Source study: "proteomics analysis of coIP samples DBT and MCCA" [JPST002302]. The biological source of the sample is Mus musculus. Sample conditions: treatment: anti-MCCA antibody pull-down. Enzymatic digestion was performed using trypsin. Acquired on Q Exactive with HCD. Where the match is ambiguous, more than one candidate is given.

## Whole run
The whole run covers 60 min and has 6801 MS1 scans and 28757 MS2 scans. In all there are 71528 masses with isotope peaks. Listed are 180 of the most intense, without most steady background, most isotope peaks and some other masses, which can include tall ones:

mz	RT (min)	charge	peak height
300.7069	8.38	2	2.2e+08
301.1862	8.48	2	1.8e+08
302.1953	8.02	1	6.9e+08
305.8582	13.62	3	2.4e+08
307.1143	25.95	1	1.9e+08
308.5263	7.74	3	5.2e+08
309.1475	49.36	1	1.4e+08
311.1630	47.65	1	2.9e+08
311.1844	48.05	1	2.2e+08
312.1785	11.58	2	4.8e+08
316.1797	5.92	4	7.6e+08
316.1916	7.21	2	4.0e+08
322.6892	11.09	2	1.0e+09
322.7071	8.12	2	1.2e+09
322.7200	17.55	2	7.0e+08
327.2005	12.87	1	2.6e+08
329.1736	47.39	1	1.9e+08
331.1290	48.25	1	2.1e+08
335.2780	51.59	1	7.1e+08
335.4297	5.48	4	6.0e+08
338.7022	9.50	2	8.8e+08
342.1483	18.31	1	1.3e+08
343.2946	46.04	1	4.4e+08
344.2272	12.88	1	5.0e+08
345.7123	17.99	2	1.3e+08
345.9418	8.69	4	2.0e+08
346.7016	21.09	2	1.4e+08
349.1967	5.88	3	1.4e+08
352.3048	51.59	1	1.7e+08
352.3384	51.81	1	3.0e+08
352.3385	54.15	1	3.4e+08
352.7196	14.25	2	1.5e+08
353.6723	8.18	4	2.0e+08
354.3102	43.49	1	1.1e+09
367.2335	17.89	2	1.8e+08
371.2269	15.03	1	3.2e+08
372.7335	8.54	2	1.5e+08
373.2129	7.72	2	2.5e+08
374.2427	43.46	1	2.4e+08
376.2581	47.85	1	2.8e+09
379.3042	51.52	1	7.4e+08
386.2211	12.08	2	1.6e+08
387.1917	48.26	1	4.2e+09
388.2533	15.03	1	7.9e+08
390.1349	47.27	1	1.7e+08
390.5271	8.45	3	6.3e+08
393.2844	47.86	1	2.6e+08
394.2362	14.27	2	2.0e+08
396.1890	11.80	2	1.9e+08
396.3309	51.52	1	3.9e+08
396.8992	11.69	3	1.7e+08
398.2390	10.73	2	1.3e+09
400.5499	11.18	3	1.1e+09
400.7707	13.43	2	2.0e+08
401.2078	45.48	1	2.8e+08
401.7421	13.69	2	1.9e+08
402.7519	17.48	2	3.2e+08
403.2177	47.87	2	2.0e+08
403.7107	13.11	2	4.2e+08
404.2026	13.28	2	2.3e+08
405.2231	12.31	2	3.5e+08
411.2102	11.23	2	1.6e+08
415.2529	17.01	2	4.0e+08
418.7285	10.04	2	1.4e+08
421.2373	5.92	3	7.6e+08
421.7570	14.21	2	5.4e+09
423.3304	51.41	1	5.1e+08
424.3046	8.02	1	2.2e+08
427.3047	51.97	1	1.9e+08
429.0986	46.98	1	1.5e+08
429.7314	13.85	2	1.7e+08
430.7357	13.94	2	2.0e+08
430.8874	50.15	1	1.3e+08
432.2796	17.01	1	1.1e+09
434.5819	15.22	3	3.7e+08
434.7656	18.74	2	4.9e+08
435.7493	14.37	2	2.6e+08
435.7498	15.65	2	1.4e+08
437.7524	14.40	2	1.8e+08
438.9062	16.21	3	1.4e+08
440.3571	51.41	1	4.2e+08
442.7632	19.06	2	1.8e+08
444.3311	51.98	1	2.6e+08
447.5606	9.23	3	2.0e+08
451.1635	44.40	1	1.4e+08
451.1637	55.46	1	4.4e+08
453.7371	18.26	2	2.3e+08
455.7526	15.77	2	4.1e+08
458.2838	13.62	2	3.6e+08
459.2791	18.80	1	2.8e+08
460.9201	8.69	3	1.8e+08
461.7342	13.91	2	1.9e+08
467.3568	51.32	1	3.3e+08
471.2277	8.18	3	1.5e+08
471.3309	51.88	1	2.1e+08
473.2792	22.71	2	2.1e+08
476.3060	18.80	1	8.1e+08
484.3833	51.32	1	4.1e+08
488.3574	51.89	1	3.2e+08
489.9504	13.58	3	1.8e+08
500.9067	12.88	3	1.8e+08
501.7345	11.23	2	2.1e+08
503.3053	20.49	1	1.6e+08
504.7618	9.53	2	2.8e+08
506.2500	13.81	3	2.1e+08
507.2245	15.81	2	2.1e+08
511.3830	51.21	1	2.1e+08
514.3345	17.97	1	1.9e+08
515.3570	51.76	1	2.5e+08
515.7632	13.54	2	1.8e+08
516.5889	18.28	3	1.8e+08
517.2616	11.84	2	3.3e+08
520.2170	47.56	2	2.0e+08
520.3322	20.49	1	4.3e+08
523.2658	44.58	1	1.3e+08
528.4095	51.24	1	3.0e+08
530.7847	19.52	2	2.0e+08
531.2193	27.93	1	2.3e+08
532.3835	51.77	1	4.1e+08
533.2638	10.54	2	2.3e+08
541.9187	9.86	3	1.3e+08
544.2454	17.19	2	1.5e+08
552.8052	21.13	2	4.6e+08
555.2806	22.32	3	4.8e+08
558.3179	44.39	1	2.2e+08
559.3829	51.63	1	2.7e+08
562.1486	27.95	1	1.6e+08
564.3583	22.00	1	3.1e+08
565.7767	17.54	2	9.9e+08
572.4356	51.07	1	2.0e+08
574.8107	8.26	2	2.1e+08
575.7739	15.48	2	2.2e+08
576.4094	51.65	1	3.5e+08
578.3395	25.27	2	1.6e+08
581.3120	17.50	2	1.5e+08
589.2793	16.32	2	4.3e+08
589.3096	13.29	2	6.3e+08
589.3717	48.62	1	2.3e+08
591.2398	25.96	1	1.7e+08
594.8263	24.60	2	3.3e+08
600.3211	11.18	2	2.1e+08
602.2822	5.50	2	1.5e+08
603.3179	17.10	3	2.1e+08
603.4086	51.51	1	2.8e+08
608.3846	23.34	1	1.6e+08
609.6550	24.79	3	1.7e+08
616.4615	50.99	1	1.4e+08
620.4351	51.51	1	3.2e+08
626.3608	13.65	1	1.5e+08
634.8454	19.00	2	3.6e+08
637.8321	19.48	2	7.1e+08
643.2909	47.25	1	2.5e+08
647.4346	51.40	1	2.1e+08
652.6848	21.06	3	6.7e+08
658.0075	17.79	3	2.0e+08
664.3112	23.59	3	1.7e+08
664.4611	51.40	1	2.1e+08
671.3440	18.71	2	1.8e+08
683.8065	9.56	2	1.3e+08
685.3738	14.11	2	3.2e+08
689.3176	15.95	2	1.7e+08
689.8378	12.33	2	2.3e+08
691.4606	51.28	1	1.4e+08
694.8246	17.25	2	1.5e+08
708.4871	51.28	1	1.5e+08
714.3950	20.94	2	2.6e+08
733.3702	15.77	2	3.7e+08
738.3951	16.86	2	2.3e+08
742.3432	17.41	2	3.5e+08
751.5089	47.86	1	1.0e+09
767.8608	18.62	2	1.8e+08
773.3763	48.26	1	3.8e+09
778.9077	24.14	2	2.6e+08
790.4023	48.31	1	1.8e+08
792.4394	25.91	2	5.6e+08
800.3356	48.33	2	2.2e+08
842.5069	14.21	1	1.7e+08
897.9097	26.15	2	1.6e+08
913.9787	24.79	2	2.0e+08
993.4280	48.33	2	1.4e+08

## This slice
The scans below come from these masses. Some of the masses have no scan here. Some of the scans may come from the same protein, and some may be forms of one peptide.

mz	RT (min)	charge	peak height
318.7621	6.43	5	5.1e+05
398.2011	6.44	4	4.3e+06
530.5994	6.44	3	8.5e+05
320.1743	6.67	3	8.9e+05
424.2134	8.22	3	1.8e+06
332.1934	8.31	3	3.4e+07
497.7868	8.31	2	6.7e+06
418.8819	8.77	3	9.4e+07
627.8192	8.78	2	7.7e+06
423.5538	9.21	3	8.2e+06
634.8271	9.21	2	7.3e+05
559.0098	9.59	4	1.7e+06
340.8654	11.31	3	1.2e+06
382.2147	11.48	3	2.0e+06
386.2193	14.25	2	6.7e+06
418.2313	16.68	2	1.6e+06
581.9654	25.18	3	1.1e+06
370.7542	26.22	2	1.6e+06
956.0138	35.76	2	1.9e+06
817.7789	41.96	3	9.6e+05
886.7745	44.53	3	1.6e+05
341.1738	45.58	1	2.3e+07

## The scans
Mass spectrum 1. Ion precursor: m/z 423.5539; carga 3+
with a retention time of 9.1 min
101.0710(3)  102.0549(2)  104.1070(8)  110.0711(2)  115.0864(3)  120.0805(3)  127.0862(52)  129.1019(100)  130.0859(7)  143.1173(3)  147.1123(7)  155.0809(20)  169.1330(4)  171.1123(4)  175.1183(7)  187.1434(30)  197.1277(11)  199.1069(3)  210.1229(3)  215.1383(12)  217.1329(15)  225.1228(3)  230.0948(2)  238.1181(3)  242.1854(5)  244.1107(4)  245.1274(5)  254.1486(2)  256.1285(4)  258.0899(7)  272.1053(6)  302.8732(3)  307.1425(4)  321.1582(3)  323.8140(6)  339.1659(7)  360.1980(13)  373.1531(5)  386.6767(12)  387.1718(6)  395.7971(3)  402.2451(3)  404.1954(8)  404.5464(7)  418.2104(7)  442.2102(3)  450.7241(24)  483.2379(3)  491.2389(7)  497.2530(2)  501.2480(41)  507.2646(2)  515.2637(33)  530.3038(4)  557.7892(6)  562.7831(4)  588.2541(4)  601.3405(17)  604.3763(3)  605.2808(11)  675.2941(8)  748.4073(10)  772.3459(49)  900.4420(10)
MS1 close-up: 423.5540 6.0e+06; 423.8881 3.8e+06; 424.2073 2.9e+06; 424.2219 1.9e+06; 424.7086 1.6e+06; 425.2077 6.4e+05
Plausible peptides: {"GPTIKPC[Propionamide]PPC[Carbamidomethyl]K": "90%"}
From: Immunoglobulin heavy constant gamma 2A (Ighg2a, P01865) (or a close relative)
Peak assignments: a2 127.0862 | y1-H2O 129.1019 | y1-NH3 130.0859 | y1 147.1123 | b2 155.0809 | b3-H2O 238.1181 | b3 256.1285 | y2 307.1425 | y6^2 386.6767 | y3-NH3 387.1718 | y3 404.1954 | y10^3 404.5464 | y7-NH3^2 442.2102 | y7^2 450.7241 | y4-H2O 483.2379 | int KPC[Propionamide]P 497.2530 | y4 501.2480 | y8^2 507.2646 | y9^2 557.7892 | y5 675.2941 | y6 772.3459 | y7 900.4420

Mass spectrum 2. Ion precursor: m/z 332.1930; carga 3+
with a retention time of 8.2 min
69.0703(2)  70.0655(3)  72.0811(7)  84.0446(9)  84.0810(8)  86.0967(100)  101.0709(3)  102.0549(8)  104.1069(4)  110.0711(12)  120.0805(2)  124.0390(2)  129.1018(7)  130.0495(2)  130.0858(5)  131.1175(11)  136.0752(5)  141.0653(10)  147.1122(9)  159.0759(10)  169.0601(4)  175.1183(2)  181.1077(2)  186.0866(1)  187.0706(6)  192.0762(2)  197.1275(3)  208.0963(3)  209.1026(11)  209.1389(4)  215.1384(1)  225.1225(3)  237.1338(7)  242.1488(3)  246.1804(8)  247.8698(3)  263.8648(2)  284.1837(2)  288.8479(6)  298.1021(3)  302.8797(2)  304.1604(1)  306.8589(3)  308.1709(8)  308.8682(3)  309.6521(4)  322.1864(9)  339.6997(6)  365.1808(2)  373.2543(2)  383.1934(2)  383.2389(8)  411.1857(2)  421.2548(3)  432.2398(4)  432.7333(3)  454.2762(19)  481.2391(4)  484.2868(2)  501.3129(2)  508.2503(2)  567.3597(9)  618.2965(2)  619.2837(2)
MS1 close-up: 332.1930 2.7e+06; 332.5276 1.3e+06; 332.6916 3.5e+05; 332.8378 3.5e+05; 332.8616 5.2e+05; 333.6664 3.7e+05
Plausible peptides: {"LQGEIAHVK": "99%"}
From: Keratin, type II cytoskeletal 2 epidermal (KRT2, P35908, Homo sapiens) (or a close relative), a common contaminant
Peak assignments: Imm-V 72.0811 | Imm-E-H2O 84.0446 | Imm-K-NH3 84.0810 | Imm-L/I 86.0967 | Imm-Q 101.0709 | Imm-E 102.0549 | Imm-H 110.0711 | y1-H2O 129.1018 | y1-NH3 130.0858 | y1 147.1122 | int GE-CO 159.0759 | int GE-H2O 169.0601 | int AH-CO 181.1077 | int QG 186.0866 | int GE 187.0706 | int AH 209.1026 | int HV-CO 209.1389 | b2-NH3 225.1225 | int HV 237.1338 | b2 242.1488 | y2 246.1804 | y5^2 284.1837 | int AHV 308.1709 | int IAH 322.1864 | y6-H2O^2 339.6997 | y3 383.2389 | b4-NH3 411.1857 | int IAHV 421.2548 | y8-H2O^2 432.2398 | y8-NH3^2 432.7333 | y4 454.2762 | y5 567.3597

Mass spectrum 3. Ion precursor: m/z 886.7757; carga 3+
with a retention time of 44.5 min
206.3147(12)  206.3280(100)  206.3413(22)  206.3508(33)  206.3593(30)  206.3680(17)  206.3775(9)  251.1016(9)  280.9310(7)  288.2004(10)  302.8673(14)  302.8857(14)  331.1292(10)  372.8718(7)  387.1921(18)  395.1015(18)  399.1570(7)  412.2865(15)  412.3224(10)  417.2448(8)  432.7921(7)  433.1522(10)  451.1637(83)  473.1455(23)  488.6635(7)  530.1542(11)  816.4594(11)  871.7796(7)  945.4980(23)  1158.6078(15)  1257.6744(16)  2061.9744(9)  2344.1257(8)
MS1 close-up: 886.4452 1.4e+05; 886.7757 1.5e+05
Plausible peptides: none found

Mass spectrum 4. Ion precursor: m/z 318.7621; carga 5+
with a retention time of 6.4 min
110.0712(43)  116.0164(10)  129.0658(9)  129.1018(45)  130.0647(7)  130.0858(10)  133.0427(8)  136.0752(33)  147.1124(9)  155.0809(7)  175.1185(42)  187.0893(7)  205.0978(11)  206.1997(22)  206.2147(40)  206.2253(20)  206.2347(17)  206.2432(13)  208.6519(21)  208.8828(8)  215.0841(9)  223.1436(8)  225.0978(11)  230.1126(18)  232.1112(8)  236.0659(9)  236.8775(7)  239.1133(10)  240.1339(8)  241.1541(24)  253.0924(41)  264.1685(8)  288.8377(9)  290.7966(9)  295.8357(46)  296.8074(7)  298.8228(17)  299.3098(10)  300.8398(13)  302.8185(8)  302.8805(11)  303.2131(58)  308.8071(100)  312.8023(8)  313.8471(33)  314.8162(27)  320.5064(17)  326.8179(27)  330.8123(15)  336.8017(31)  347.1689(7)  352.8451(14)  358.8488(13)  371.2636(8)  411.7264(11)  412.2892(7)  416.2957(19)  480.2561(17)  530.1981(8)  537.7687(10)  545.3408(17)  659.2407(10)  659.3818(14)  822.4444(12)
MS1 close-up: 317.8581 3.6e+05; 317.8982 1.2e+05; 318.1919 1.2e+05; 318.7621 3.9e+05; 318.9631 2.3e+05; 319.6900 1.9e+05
Plausible peptides: {"KQC[Carbamidomethyl]VDHYNEIKR": "99%"}
From: NADH dehydrogenase [ubiquinone] 1 alpha subcomplex subunit 10, mitochondrial (Ndufa10, Q99LC3)
Peak assignments: Imm-H 110.0712 | Imm-C(cam) 133.0427 | Imm-Y 136.0752 | y1 175.1185 | y3^2 208.6519 | b2-NH3 240.1339 | y4-H2O^2 264.1685 | y2 303.2131 | y7^3 320.5064 | y8^3 358.8488 | y6^2 411.7264 | y3 416.2957 | y7^2 480.2561 | int DHYN 530.1981 | y8^2 537.7687 | y4 545.3408 | y5 659.3818 | y6 822.4444

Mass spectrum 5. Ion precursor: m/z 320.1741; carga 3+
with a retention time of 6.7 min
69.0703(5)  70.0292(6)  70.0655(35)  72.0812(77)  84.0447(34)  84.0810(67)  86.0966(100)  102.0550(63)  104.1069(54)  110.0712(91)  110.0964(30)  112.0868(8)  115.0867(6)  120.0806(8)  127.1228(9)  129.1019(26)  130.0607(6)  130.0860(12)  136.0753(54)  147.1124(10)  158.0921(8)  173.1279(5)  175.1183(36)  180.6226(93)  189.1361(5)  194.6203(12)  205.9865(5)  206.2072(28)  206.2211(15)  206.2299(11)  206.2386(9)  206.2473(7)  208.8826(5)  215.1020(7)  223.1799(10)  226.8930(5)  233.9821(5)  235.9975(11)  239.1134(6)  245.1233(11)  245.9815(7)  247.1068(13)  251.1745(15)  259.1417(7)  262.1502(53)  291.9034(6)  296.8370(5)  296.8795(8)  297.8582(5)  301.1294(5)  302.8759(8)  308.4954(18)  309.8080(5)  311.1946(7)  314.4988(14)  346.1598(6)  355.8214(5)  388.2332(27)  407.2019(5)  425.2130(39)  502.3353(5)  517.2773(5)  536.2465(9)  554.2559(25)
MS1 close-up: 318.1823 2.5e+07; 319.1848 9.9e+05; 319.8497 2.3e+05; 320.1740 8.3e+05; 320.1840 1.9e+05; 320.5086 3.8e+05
Plausible peptides: {"[Delta:H(2)C(2)]-KLHEYSR": "30%"}
From: NADH dehydrogenase [ubiquinone] 1 alpha subcomplex subunit 10, mitochondrial (Ndufa10, Q99LC3), if the peptide is right
Peak assignments: Imm-E-H2O 84.0447 | Imm-K-NH3 84.0810 | Imm-L/I 86.0966 | Imm-E 102.0550 | Imm-H 110.0712 | Imm-R-NH3 112.0868 | a1 127.1228 | Imm-Y 136.0753 | y1-NH3 158.0921 | y1 175.1183 | b3-NH3^2 194.6203 | y2-NH3 245.1233 | b2-NH3 251.1745 | b4-NH3^2 259.1417 | y2 262.1502 | p-NH3^3 314.4988 | y5^2 346.1598 | b3-NH3 388.2332 | y3-H2O 407.2019 | y3 425.2130 | b4-NH3 517.2773 | y4-H2O 536.2465 | y4 554.2559

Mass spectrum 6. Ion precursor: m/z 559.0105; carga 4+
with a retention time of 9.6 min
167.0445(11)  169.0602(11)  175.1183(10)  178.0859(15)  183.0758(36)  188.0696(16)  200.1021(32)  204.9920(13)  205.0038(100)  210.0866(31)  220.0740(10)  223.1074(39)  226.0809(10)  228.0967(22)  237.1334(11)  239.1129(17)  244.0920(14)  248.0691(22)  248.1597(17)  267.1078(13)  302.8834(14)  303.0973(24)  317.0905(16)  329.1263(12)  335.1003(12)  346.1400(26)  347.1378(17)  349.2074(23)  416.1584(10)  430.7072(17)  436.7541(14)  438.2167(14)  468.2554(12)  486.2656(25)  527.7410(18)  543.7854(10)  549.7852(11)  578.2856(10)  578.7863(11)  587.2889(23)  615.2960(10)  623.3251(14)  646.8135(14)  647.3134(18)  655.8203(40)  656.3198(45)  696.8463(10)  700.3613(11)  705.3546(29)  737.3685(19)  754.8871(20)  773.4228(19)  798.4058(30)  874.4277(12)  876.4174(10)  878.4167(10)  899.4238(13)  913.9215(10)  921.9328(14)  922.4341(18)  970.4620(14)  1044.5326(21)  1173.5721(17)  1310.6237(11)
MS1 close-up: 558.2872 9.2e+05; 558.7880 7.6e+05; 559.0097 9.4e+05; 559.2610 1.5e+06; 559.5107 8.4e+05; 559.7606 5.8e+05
Plausible peptides: {"[Delta:H(2)C(2)]-NSYSC[Carbamidomethyl]SVVHEGLHNHHTTK": "80%"}
From: Immunoglobulin heavy constant gamma 2A (Ighg2a, P01865) (or a close relative), if the peptide is right
Peak assignments: a2 200.1021 | b2-H2O 210.0866 | int SC[Carbamidomethyl]-CO 220.0740 | b2 228.0967 | int VH 237.1334 | int HT 239.1129 | int SC[Carbamidomethyl] 248.0691 | y2 248.1597 | int HE 267.1078 | int SC[Carbamidomethyl]S-H2O 317.0905 | int C[Carbamidomethyl]SV-H2O 329.1263 | int SC[Carbamidomethyl]S 335.1003 | int C[Carbamidomethyl]SV 347.1378 | y3 349.2074 | y4-H2O 468.2554 | y4 486.2656 | y10-H2O^2 578.2856 | y10-H2O^2 M+1 578.7863 | y10^2 587.2889 | y5 623.3251 | y11-H2O^2 646.8135 | y11-NH3^2 647.3134 | y11^2 655.8203 | y11^2 M+1 656.3198 | y12-NH3^2 696.8463 | y12^2 705.3546 | y6 737.3685 | y13^2 754.8871 | y14^2 798.4058 | y7 874.4277 | y15^2 878.4167 | y16^2 921.9328 | y16^2 M+1 922.4341 | y9 1044.5326 | y10 1173.5721 | y11 1310.6237

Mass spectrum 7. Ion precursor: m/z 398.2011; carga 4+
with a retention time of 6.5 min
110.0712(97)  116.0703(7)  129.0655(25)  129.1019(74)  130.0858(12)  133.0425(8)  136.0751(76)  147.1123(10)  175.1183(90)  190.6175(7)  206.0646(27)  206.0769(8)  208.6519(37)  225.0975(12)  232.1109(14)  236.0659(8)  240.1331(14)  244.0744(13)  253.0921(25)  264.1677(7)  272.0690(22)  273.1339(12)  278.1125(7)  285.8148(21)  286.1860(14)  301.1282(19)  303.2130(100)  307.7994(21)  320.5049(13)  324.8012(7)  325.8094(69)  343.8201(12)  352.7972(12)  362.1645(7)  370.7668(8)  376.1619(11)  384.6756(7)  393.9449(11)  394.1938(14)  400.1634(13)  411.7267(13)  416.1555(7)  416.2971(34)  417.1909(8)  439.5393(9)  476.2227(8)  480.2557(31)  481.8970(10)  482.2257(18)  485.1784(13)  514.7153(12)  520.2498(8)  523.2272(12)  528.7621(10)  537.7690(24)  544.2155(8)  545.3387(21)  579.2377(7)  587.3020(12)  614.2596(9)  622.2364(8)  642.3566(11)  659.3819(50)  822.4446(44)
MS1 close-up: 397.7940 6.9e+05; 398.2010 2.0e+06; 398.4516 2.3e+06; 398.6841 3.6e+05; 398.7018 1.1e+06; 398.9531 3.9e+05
Same neutral mass as scan 4, in a different charge state and at about the same time. The peaks in common include that scan's y3^2, y4, y5, y6, y6^2, y7^2, y7^3 and y8^2.
Plausible peptides: {"KQC[Carbamidomethyl]VDHYNEIKR": "99%"}
From: NADH dehydrogenase [ubiquinone] 1 alpha subcomplex subunit 10, mitochondrial (Ndufa10, Q99LC3)
Peak assignments: Imm-H 110.0712 | Imm-C(cam) 133.0425 | Imm-Y 136.0751 | y1 175.1183 | y3^2 208.6519 | int DH-CO 225.0975 | b2-NH3 240.1331 | int DH 253.0921 | y4-H2O^2 264.1677 | int HY-CO 273.1339 | int YN 278.1125 | y2-NH3 286.1860 | int HY 301.1282 | y2 303.2130 | y7^3 320.5049 | b6-NH3^2 376.1619 | b6^2 384.6756 | p-NH3^4 393.9449 | p-NH3^4 M+1 394.1938 | b3-NH3 400.1634 | y6^2 411.7267 | int DHY 416.1555 | y3 416.2971 | b3 417.1909 | y7^2 480.2557 | b8-NH3^2 514.7153 | b8^2 523.2272 | y8-H2O^2 528.7621 | y8^2 537.7690 | int HYNE 544.2155 | y4 545.3387 | b9-NH3^2 579.2377 | y9^2 587.3020 | b5-NH3 614.2596 | y5-NH3 642.3566 | y5 659.3819 | y6 822.4446

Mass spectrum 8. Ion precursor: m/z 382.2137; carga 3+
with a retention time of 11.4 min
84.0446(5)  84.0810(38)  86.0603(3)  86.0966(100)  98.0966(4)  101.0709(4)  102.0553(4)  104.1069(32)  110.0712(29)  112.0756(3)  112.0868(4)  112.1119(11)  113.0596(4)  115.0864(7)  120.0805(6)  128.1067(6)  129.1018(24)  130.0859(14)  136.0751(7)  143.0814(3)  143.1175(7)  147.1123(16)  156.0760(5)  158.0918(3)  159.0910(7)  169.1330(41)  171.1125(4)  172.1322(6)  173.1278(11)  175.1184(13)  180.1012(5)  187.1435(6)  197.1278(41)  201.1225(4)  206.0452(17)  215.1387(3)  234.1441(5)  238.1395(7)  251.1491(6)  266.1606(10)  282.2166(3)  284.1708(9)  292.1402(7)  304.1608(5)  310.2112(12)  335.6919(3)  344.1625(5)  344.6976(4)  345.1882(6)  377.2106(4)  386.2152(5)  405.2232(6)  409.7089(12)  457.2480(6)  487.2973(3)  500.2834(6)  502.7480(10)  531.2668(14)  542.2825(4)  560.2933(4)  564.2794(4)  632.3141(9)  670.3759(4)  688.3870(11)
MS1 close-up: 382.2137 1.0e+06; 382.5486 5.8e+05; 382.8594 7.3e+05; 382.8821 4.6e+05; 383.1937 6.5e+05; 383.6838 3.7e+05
Plausible peptides: {"[Delta:H(2)C(2)]-IGIM[Oxidation]PGHIHK": "85%"}
From: Succinate--CoA ligase [ADP/GDP-forming] subunit alpha, mitochondrial (Suclg1, Q9WUM5)
Peak assignments: Imm-K-NH3 84.0810 | Imm-L/I 86.0966 | Imm-H 110.0712 | a1 112.1119 | y1-H2O 129.1018 | y1-NH3 130.0859 | int GI-CO 143.1175 | y1 147.1123 | a2 169.1330 | int GI 171.1125 | b2 197.1278 | int HI 251.1491 | y2-H2O 266.1606 | a3 282.2166 | y2 284.1708 | int PGH 292.1402 | b3 310.2112 | y6^2 344.6976 | int PGHI 405.2232 | b4 457.2480 | int PGHIH 542.2825 | y6 688.3870

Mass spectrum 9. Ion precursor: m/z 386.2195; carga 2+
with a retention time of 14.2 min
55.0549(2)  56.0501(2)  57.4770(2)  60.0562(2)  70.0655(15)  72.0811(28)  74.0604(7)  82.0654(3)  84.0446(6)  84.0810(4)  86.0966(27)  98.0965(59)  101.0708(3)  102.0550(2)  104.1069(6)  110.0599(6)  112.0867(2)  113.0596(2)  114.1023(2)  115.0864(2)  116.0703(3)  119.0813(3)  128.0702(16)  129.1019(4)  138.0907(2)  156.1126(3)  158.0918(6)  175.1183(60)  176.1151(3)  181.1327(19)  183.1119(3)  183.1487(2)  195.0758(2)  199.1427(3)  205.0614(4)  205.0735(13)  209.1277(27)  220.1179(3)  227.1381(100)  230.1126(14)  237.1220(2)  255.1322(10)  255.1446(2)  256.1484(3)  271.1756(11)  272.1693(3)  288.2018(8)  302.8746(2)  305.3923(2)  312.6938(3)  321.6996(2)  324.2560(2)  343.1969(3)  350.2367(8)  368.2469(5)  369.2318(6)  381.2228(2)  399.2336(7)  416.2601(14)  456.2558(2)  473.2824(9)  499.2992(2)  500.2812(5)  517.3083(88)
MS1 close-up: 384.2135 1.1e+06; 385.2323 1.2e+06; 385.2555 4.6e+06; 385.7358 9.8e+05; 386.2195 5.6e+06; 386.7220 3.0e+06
Plausible peptides: {"[Delta:H(2)C(2)]-EVTGALR": "70%"}
From: Olfactory receptor MOR283-7 (Or2ag19, Q9EPF5), if the peptide is right
Peak assignments: Imm-V 72.0811 | Imm-T 74.0604 | Imm-E-H2O 84.0446 | Imm-L/I 86.0966 | Imm-E 102.0550 | Imm-R-NH3 112.0867 | a1 128.0702 | y1-NH3 158.0918 | y1 175.1183 | a2 227.1381 | int TGA 230.1126 | b2-H2O 237.1220 | b2 255.1322 | y2-NH3 271.1756 | y2 288.2018 | int TGAL 343.1969 | y4-NH3 399.2336 | y4 416.2601 | y5-H2O 499.2992 | y5-NH3 500.2812 | y5 517.3083

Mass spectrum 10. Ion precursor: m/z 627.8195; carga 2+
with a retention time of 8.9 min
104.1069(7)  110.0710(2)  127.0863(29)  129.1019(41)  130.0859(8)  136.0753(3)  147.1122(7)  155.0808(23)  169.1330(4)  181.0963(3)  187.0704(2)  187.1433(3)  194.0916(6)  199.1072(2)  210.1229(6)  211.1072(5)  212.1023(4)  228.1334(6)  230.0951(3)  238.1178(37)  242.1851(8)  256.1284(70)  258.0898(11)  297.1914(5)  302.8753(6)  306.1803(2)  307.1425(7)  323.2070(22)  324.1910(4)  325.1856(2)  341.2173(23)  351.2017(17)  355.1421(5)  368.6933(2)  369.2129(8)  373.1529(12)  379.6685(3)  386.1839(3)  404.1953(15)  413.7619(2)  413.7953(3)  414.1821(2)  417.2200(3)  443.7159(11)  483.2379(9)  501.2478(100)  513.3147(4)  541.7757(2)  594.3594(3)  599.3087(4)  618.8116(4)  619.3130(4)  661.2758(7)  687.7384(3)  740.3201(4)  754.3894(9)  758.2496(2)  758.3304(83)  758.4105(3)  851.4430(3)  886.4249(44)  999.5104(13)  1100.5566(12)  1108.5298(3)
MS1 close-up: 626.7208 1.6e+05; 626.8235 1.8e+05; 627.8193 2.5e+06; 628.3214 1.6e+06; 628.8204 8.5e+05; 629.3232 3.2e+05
Relative to scan 1, the neutral mass is about 14.02 Da lighter. Shared peaks include scan 1's b2, b3, y1, y2, y3 and y4. Shifted by that mass, divided by the ion's charge: scan 1's y5 to 661.2758, y6 to 758.3304, y6^2 to 379.6685, y7 to 886.4249, y7^2 to 443.7159.
Plausible peptides: {"GPTIKPC[Carbamidomethyl]PPC[Carbamidomethyl]K": "99%"}
From: Immunoglobulin heavy constant gamma 2A (Ighg2a, P01865) (or a close relative)
Peak assignments: a2 127.0863 | y1-H2O 129.1019 | y1-NH3 130.0859 | y1 147.1122 | b2 155.0808 | int PT-H2O 181.0963 | int PT 199.1072 | a3 228.1334 | int PC[Carbamidomethyl]-CO 230.0951 | b3-H2O 238.1178 | int IK 242.1851 | b3 256.1284 | int PC[Carbamidomethyl] 258.0898 | y2 307.1425 | a4 341.2173 | b4-H2O 351.2017 | int PC[Carbamidomethyl]P 355.1421 | b7-H2O^2 368.6933 | b4 369.2129 | y6^2 379.6685 | y3-H2O 386.1839 | y3 404.1953 | b8-H2O^2 417.2200 | y7^2 443.7159 | y4-H2O 483.2379 | y4 501.2478 | y9-H2O^2 541.7757 | b6 594.3594 | y10^2 599.3087 | p-H2O^2 618.8116 | p-H2O^2 M+1 619.3130 | y5 661.2758 | b7 754.3894 | y6 758.3304 | b8 851.4430 | y7 886.4249 | y8 999.5104 | y9 1100.5566 | b10 1108.5298

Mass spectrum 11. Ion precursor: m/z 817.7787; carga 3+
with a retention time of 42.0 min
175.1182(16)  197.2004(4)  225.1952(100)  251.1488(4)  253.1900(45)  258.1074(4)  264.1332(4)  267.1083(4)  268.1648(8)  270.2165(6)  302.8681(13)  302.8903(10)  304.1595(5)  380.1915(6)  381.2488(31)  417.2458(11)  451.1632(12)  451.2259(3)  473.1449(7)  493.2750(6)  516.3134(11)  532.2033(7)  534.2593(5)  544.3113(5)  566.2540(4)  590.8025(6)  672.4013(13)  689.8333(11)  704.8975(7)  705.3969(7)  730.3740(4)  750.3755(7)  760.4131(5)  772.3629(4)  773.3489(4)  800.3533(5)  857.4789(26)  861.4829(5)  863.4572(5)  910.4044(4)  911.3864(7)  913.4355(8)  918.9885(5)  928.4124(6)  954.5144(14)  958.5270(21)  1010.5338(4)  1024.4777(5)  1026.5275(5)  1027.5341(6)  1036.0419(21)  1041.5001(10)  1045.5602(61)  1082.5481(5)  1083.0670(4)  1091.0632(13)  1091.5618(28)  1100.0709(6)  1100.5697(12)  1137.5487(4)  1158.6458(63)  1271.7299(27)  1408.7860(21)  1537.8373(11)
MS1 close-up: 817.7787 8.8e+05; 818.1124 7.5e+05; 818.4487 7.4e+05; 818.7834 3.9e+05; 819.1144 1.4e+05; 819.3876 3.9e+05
Plausible peptides: {"[Delta:H(2)C(2)]-LLQYADALEHLLSTGQGVVLER": "80%"}
From: NADH dehydrogenase [ubiquinone] 1 alpha subcomplex subunit 10, mitochondrial (Ndufa10, Q99LC3), if the peptide is right
Peak assignments: y1 175.1182 | a2 225.1952 | int HL 251.1488 | b2 253.1900 | int ADA 258.1074 | int EH 267.1083 | y2 304.1595 | int LEH 380.1915 | b3 381.2488 | y3 417.2458 | int ALEH 451.2259 | int LEHL 493.2750 | y4 516.3134 | b4 544.3113 | b10^2 590.8025 | y6 672.4013 | y13^2 704.8975 | y13^2 M+1 705.3969 | b6 730.3740 | y14-H2O^2 760.4131 | y8 857.4789 | y16^2 861.4829 | y18^2 954.5144 | y9 958.5270 | y19^2 1036.0419 | y10 1045.5602 | y20-H2O^2 1091.0632 | y20-NH3^2 1091.5618 | y20^2 1100.0709 | y20^2 M+1 1100.5697 | y11 1158.6458 | y12 1271.7299 | y13 1408.7860 | y14 1537.8373

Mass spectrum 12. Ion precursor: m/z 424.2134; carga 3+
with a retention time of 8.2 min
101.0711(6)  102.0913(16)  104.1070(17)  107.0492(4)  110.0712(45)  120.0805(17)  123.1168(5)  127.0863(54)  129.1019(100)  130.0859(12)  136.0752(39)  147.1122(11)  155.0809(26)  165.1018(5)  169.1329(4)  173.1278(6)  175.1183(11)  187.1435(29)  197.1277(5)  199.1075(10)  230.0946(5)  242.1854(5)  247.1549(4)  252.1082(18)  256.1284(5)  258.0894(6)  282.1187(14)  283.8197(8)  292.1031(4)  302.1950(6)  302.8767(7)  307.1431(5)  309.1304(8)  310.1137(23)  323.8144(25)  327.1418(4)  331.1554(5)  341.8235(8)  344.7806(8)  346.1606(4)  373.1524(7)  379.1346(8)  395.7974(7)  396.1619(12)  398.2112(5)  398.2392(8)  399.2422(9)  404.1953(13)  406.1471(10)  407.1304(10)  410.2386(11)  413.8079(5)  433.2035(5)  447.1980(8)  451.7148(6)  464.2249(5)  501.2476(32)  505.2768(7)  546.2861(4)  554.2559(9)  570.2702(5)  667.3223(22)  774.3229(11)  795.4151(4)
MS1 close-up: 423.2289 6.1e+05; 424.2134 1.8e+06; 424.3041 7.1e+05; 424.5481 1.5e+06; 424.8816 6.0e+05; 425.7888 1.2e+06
Against scan 10, this peptide measures about 15.99 Da heavier. The peaks in common include scan 10's b2, b3, y1, y2, y3 and y4. Moved by the same mass, divided by the ion's charge: that scan's y6 to 774.3229, y7^2 to 451.7148.
Plausible peptides: {"GPTIKP[Oxidation]C[Carbamidomethyl]PPC[Carbamidomethyl]K": "90%"}
From: Immunoglobulin heavy constant gamma 2A (Ighg2a, P01865) (or a close relative)
Peak assignments: a2 127.0863 | y1-H2O 129.1019 | y1-NH3 130.0859 | y1 147.1122 | b2 155.0809 | b3 256.1284 | y2 307.1431 | y3 404.1953 | y7^2 451.7148 | y4 501.2476 | b10-NH3^2 554.2559 | y6 774.3229

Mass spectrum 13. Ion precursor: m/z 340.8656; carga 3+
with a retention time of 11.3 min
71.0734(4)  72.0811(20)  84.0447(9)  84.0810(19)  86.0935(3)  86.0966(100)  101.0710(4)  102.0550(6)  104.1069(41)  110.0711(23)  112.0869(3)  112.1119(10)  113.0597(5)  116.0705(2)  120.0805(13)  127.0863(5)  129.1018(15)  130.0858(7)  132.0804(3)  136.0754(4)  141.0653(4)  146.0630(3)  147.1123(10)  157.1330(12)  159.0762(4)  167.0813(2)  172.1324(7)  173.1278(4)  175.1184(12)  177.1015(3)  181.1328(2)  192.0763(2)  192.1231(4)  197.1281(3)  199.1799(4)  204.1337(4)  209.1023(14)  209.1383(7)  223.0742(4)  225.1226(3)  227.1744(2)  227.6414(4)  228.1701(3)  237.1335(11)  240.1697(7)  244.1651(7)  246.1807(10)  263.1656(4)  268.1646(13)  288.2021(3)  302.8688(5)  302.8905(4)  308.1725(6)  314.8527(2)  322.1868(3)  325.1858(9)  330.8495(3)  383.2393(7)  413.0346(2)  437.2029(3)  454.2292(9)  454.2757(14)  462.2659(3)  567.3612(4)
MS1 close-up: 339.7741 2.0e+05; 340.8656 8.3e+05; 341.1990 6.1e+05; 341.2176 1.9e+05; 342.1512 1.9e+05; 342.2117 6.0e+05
Compared with scan 2, this peptide measures about 26.02 Da heavier. The peaks in common include scan 2's y1, y2, y3, y4 and y5. Moved by the same mass: that scan's b2 to 268.1646.
Plausible peptides: {"[Delta:H(2)C(2)]-LQGEIAHVK": "90%"}
From: Keratin, type II cytoskeletal 2 epidermal (KRT2, P35908, Homo sapiens) (or a close relative), a common contaminant
Peak assignments: Imm-V 72.0811 | Imm-E-H2O 84.0447 | Imm-K-NH3 84.0810 | Imm-L/I 86.0966 | Imm-Q 101.0710 | Imm-E 102.0550 | Imm-H 110.0711 | a1 112.1119 | y1-H2O 129.1018 | y1-NH3 130.0858 | y1 147.1123 | y3^2 192.1231 | int AH 209.1023 | int HV-CO 209.1383 | y4^2 227.6414 | y2-H2O 228.1701 | int HV 237.1335 | a2 240.1697 | y2 246.1807 | b2 268.1646 | int AHV 308.1725 | int IAH 322.1868 | b3 325.1858 | y3 383.2393 | b4-NH3 437.2029 | b4 454.2292 | y4 454.2757 | y5 567.3612

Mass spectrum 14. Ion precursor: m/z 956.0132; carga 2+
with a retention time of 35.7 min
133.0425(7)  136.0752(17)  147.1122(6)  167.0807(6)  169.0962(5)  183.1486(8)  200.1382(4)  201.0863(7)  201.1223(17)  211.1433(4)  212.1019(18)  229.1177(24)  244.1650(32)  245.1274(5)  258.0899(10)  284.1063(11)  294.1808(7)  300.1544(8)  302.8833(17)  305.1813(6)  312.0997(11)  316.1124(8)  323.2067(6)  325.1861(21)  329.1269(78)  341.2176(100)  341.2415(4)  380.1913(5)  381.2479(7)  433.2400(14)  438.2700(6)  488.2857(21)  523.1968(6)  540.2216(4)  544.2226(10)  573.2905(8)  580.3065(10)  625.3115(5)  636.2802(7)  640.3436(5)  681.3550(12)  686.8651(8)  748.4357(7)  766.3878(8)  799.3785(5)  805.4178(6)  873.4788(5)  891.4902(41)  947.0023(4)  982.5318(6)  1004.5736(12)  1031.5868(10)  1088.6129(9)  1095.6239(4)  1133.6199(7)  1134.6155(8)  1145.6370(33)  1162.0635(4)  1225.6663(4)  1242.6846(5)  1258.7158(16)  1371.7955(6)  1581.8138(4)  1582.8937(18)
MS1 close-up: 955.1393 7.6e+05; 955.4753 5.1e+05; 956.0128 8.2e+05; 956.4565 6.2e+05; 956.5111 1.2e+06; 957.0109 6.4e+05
Plausible peptides: {"C[Carbamidomethyl]PAPNLLGGPSVFIFPPK": "99%"}
From: Immunoglobulin heavy constant gamma 2A (Ighg2a, P01865) (or a close relative)
Peak assignments: a1 133.0425 | y1 147.1122 | int PA 169.0962 | int PN 212.1019 | y2 244.1650 | int FP 245.1274 | b2 258.0899 | y3-H2O 323.2067 | int PNL 325.1861 | b3 329.1269 | y3 341.2176 | int PAPN 380.1913 | int PNLL 438.2700 | y4 488.2857 | b5-NH3 523.1968 | b5 540.2216 | b6-NH3 636.2802 | y6 748.4357 | b7 766.3878 | p-H2O^2 947.0023 | y9 1031.5868 | y10 1088.6129 | y11 1145.6370 | y12 1258.7158 | y13 1371.7955 | y15 1582.8937

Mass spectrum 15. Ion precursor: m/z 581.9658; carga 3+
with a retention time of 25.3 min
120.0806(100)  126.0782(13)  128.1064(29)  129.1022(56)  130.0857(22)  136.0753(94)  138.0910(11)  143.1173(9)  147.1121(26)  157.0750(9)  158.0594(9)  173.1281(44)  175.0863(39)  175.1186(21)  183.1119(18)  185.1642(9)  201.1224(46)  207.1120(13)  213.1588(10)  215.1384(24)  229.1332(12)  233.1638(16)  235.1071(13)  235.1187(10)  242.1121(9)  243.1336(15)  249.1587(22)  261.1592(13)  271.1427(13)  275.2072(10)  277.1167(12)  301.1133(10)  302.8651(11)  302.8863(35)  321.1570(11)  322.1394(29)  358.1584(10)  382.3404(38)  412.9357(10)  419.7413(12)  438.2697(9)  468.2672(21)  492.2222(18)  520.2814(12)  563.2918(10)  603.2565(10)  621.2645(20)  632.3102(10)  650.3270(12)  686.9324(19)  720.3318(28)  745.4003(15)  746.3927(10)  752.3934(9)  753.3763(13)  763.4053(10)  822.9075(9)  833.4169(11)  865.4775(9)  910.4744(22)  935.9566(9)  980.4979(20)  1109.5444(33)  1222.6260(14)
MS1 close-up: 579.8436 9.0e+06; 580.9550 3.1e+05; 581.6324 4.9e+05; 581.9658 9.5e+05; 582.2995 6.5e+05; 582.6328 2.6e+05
Plausible peptides: {"VTSAYLQ[Deamidated]DIENAYKK": "99%"}
From: NADH dehydrogenase [ubiquinone] 1 alpha subcomplex subunit 10, mitochondrial (Ndufa10, Q99LC3)
Peak assignments: y1-H2O 129.1022 | y1-NH3 130.0857 | Imm-Y 136.0753 | y1 147.1121 | a2 173.1281 | b2-H2O 183.1119 | b2 201.1224 | y2 275.2072 | int SAY 322.1394 | int LQ[Deamidated]D 358.1584 | y3 438.2697 | y6 752.3934 | y14^2 822.9075 | y7 865.4775 | y8 980.4979 | y9 1109.5444 | y10 1222.6260

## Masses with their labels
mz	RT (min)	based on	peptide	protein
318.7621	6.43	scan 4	KQC[Carbamidomethyl]VDHYNEIKR	Ndufa10
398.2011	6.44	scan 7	KQC[Carbamidomethyl]VDHYNEIKR	Ndufa10
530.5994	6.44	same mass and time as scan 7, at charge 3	KQC[Carbamidomethyl]VDHYNEIKR	Ndufa10
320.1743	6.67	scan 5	[Delta:H(2)C(2)]-KLHEYSR (only a guess)	Ndufa10, if the peptide is right
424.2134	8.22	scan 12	GPTIKP[Oxidation]C[Carbamidomethyl]PPC[Carbamidomethyl]K	Ighg2a (or a close relative)
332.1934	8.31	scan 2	LQGEIAHVK	KRT2 of Homo sapiens (or a close relative), a contaminant
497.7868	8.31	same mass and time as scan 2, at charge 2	LQGEIAHVK	KRT2 of Homo sapiens (or a close relative), a contaminant
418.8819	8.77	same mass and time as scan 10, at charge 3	GPTIKPC[Carbamidomethyl]PPC[Carbamidomethyl]K	Ighg2a (or a close relative)
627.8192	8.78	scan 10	GPTIKPC[Carbamidomethyl]PPC[Carbamidomethyl]K	Ighg2a (or a close relative)
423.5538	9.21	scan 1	GPTIKPC[Propionamide]PPC[Carbamidomethyl]K	Ighg2a (or a close relative)
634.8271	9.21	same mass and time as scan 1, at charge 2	GPTIKPC[Propionamide]PPC[Carbamidomethyl]K	Ighg2a (or a close relative)
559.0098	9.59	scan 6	[Delta:H(2)C(2)]-NSYSC[Carbamidomethyl]SVVHEGLHNHHTTK (uncertain)	Ighg2a (or a close relative), if the peptide is right
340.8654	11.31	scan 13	[Delta:H(2)C(2)]-LQGEIAHVK	KRT2 of Homo sapiens (or a close relative), a contaminant
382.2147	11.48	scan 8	[Delta:H(2)C(2)]-IGIM[Oxidation]PGHIHK	Suclg1
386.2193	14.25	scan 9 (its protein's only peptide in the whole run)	[Delta:H(2)C(2)]-EVTGALR (uncertain)	Or2ag19, if the peptide is right (rests on one peptide)
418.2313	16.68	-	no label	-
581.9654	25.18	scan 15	VTSAYLQ[Deamidated]DIENAYKK	Ndufa10
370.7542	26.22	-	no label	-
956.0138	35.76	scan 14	C[Carbamidomethyl]PAPNLLGGPSVFIFPPK	Ighg2a (or a close relative)
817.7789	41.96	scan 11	[Delta:H(2)C(2)]-LLQYADALEHLLSTGQGVVLER (uncertain)	Ndufa10, if the peptide is right
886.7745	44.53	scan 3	no label	-
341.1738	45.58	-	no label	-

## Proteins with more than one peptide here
- Scans 1, 10, 12 and 14: 2 peptides of Immunoglobulin heavy constant gamma 2A (Ighg2a, P01865). These scans cover residues 100-128 of its 398 residues. Each could also come from a close relative. Scan 6 may belong here too.
- Scans 4, 7 and 15: 2 peptides of NADH dehydrogenase [ubiquinone] 1 alpha subcomplex subunit 10, mitochondrial (Ndufa10, Q99LC3). These scans cover residues 181-192 and 229-243 of its 355 residues. Scans 5 and 11 may belong here too.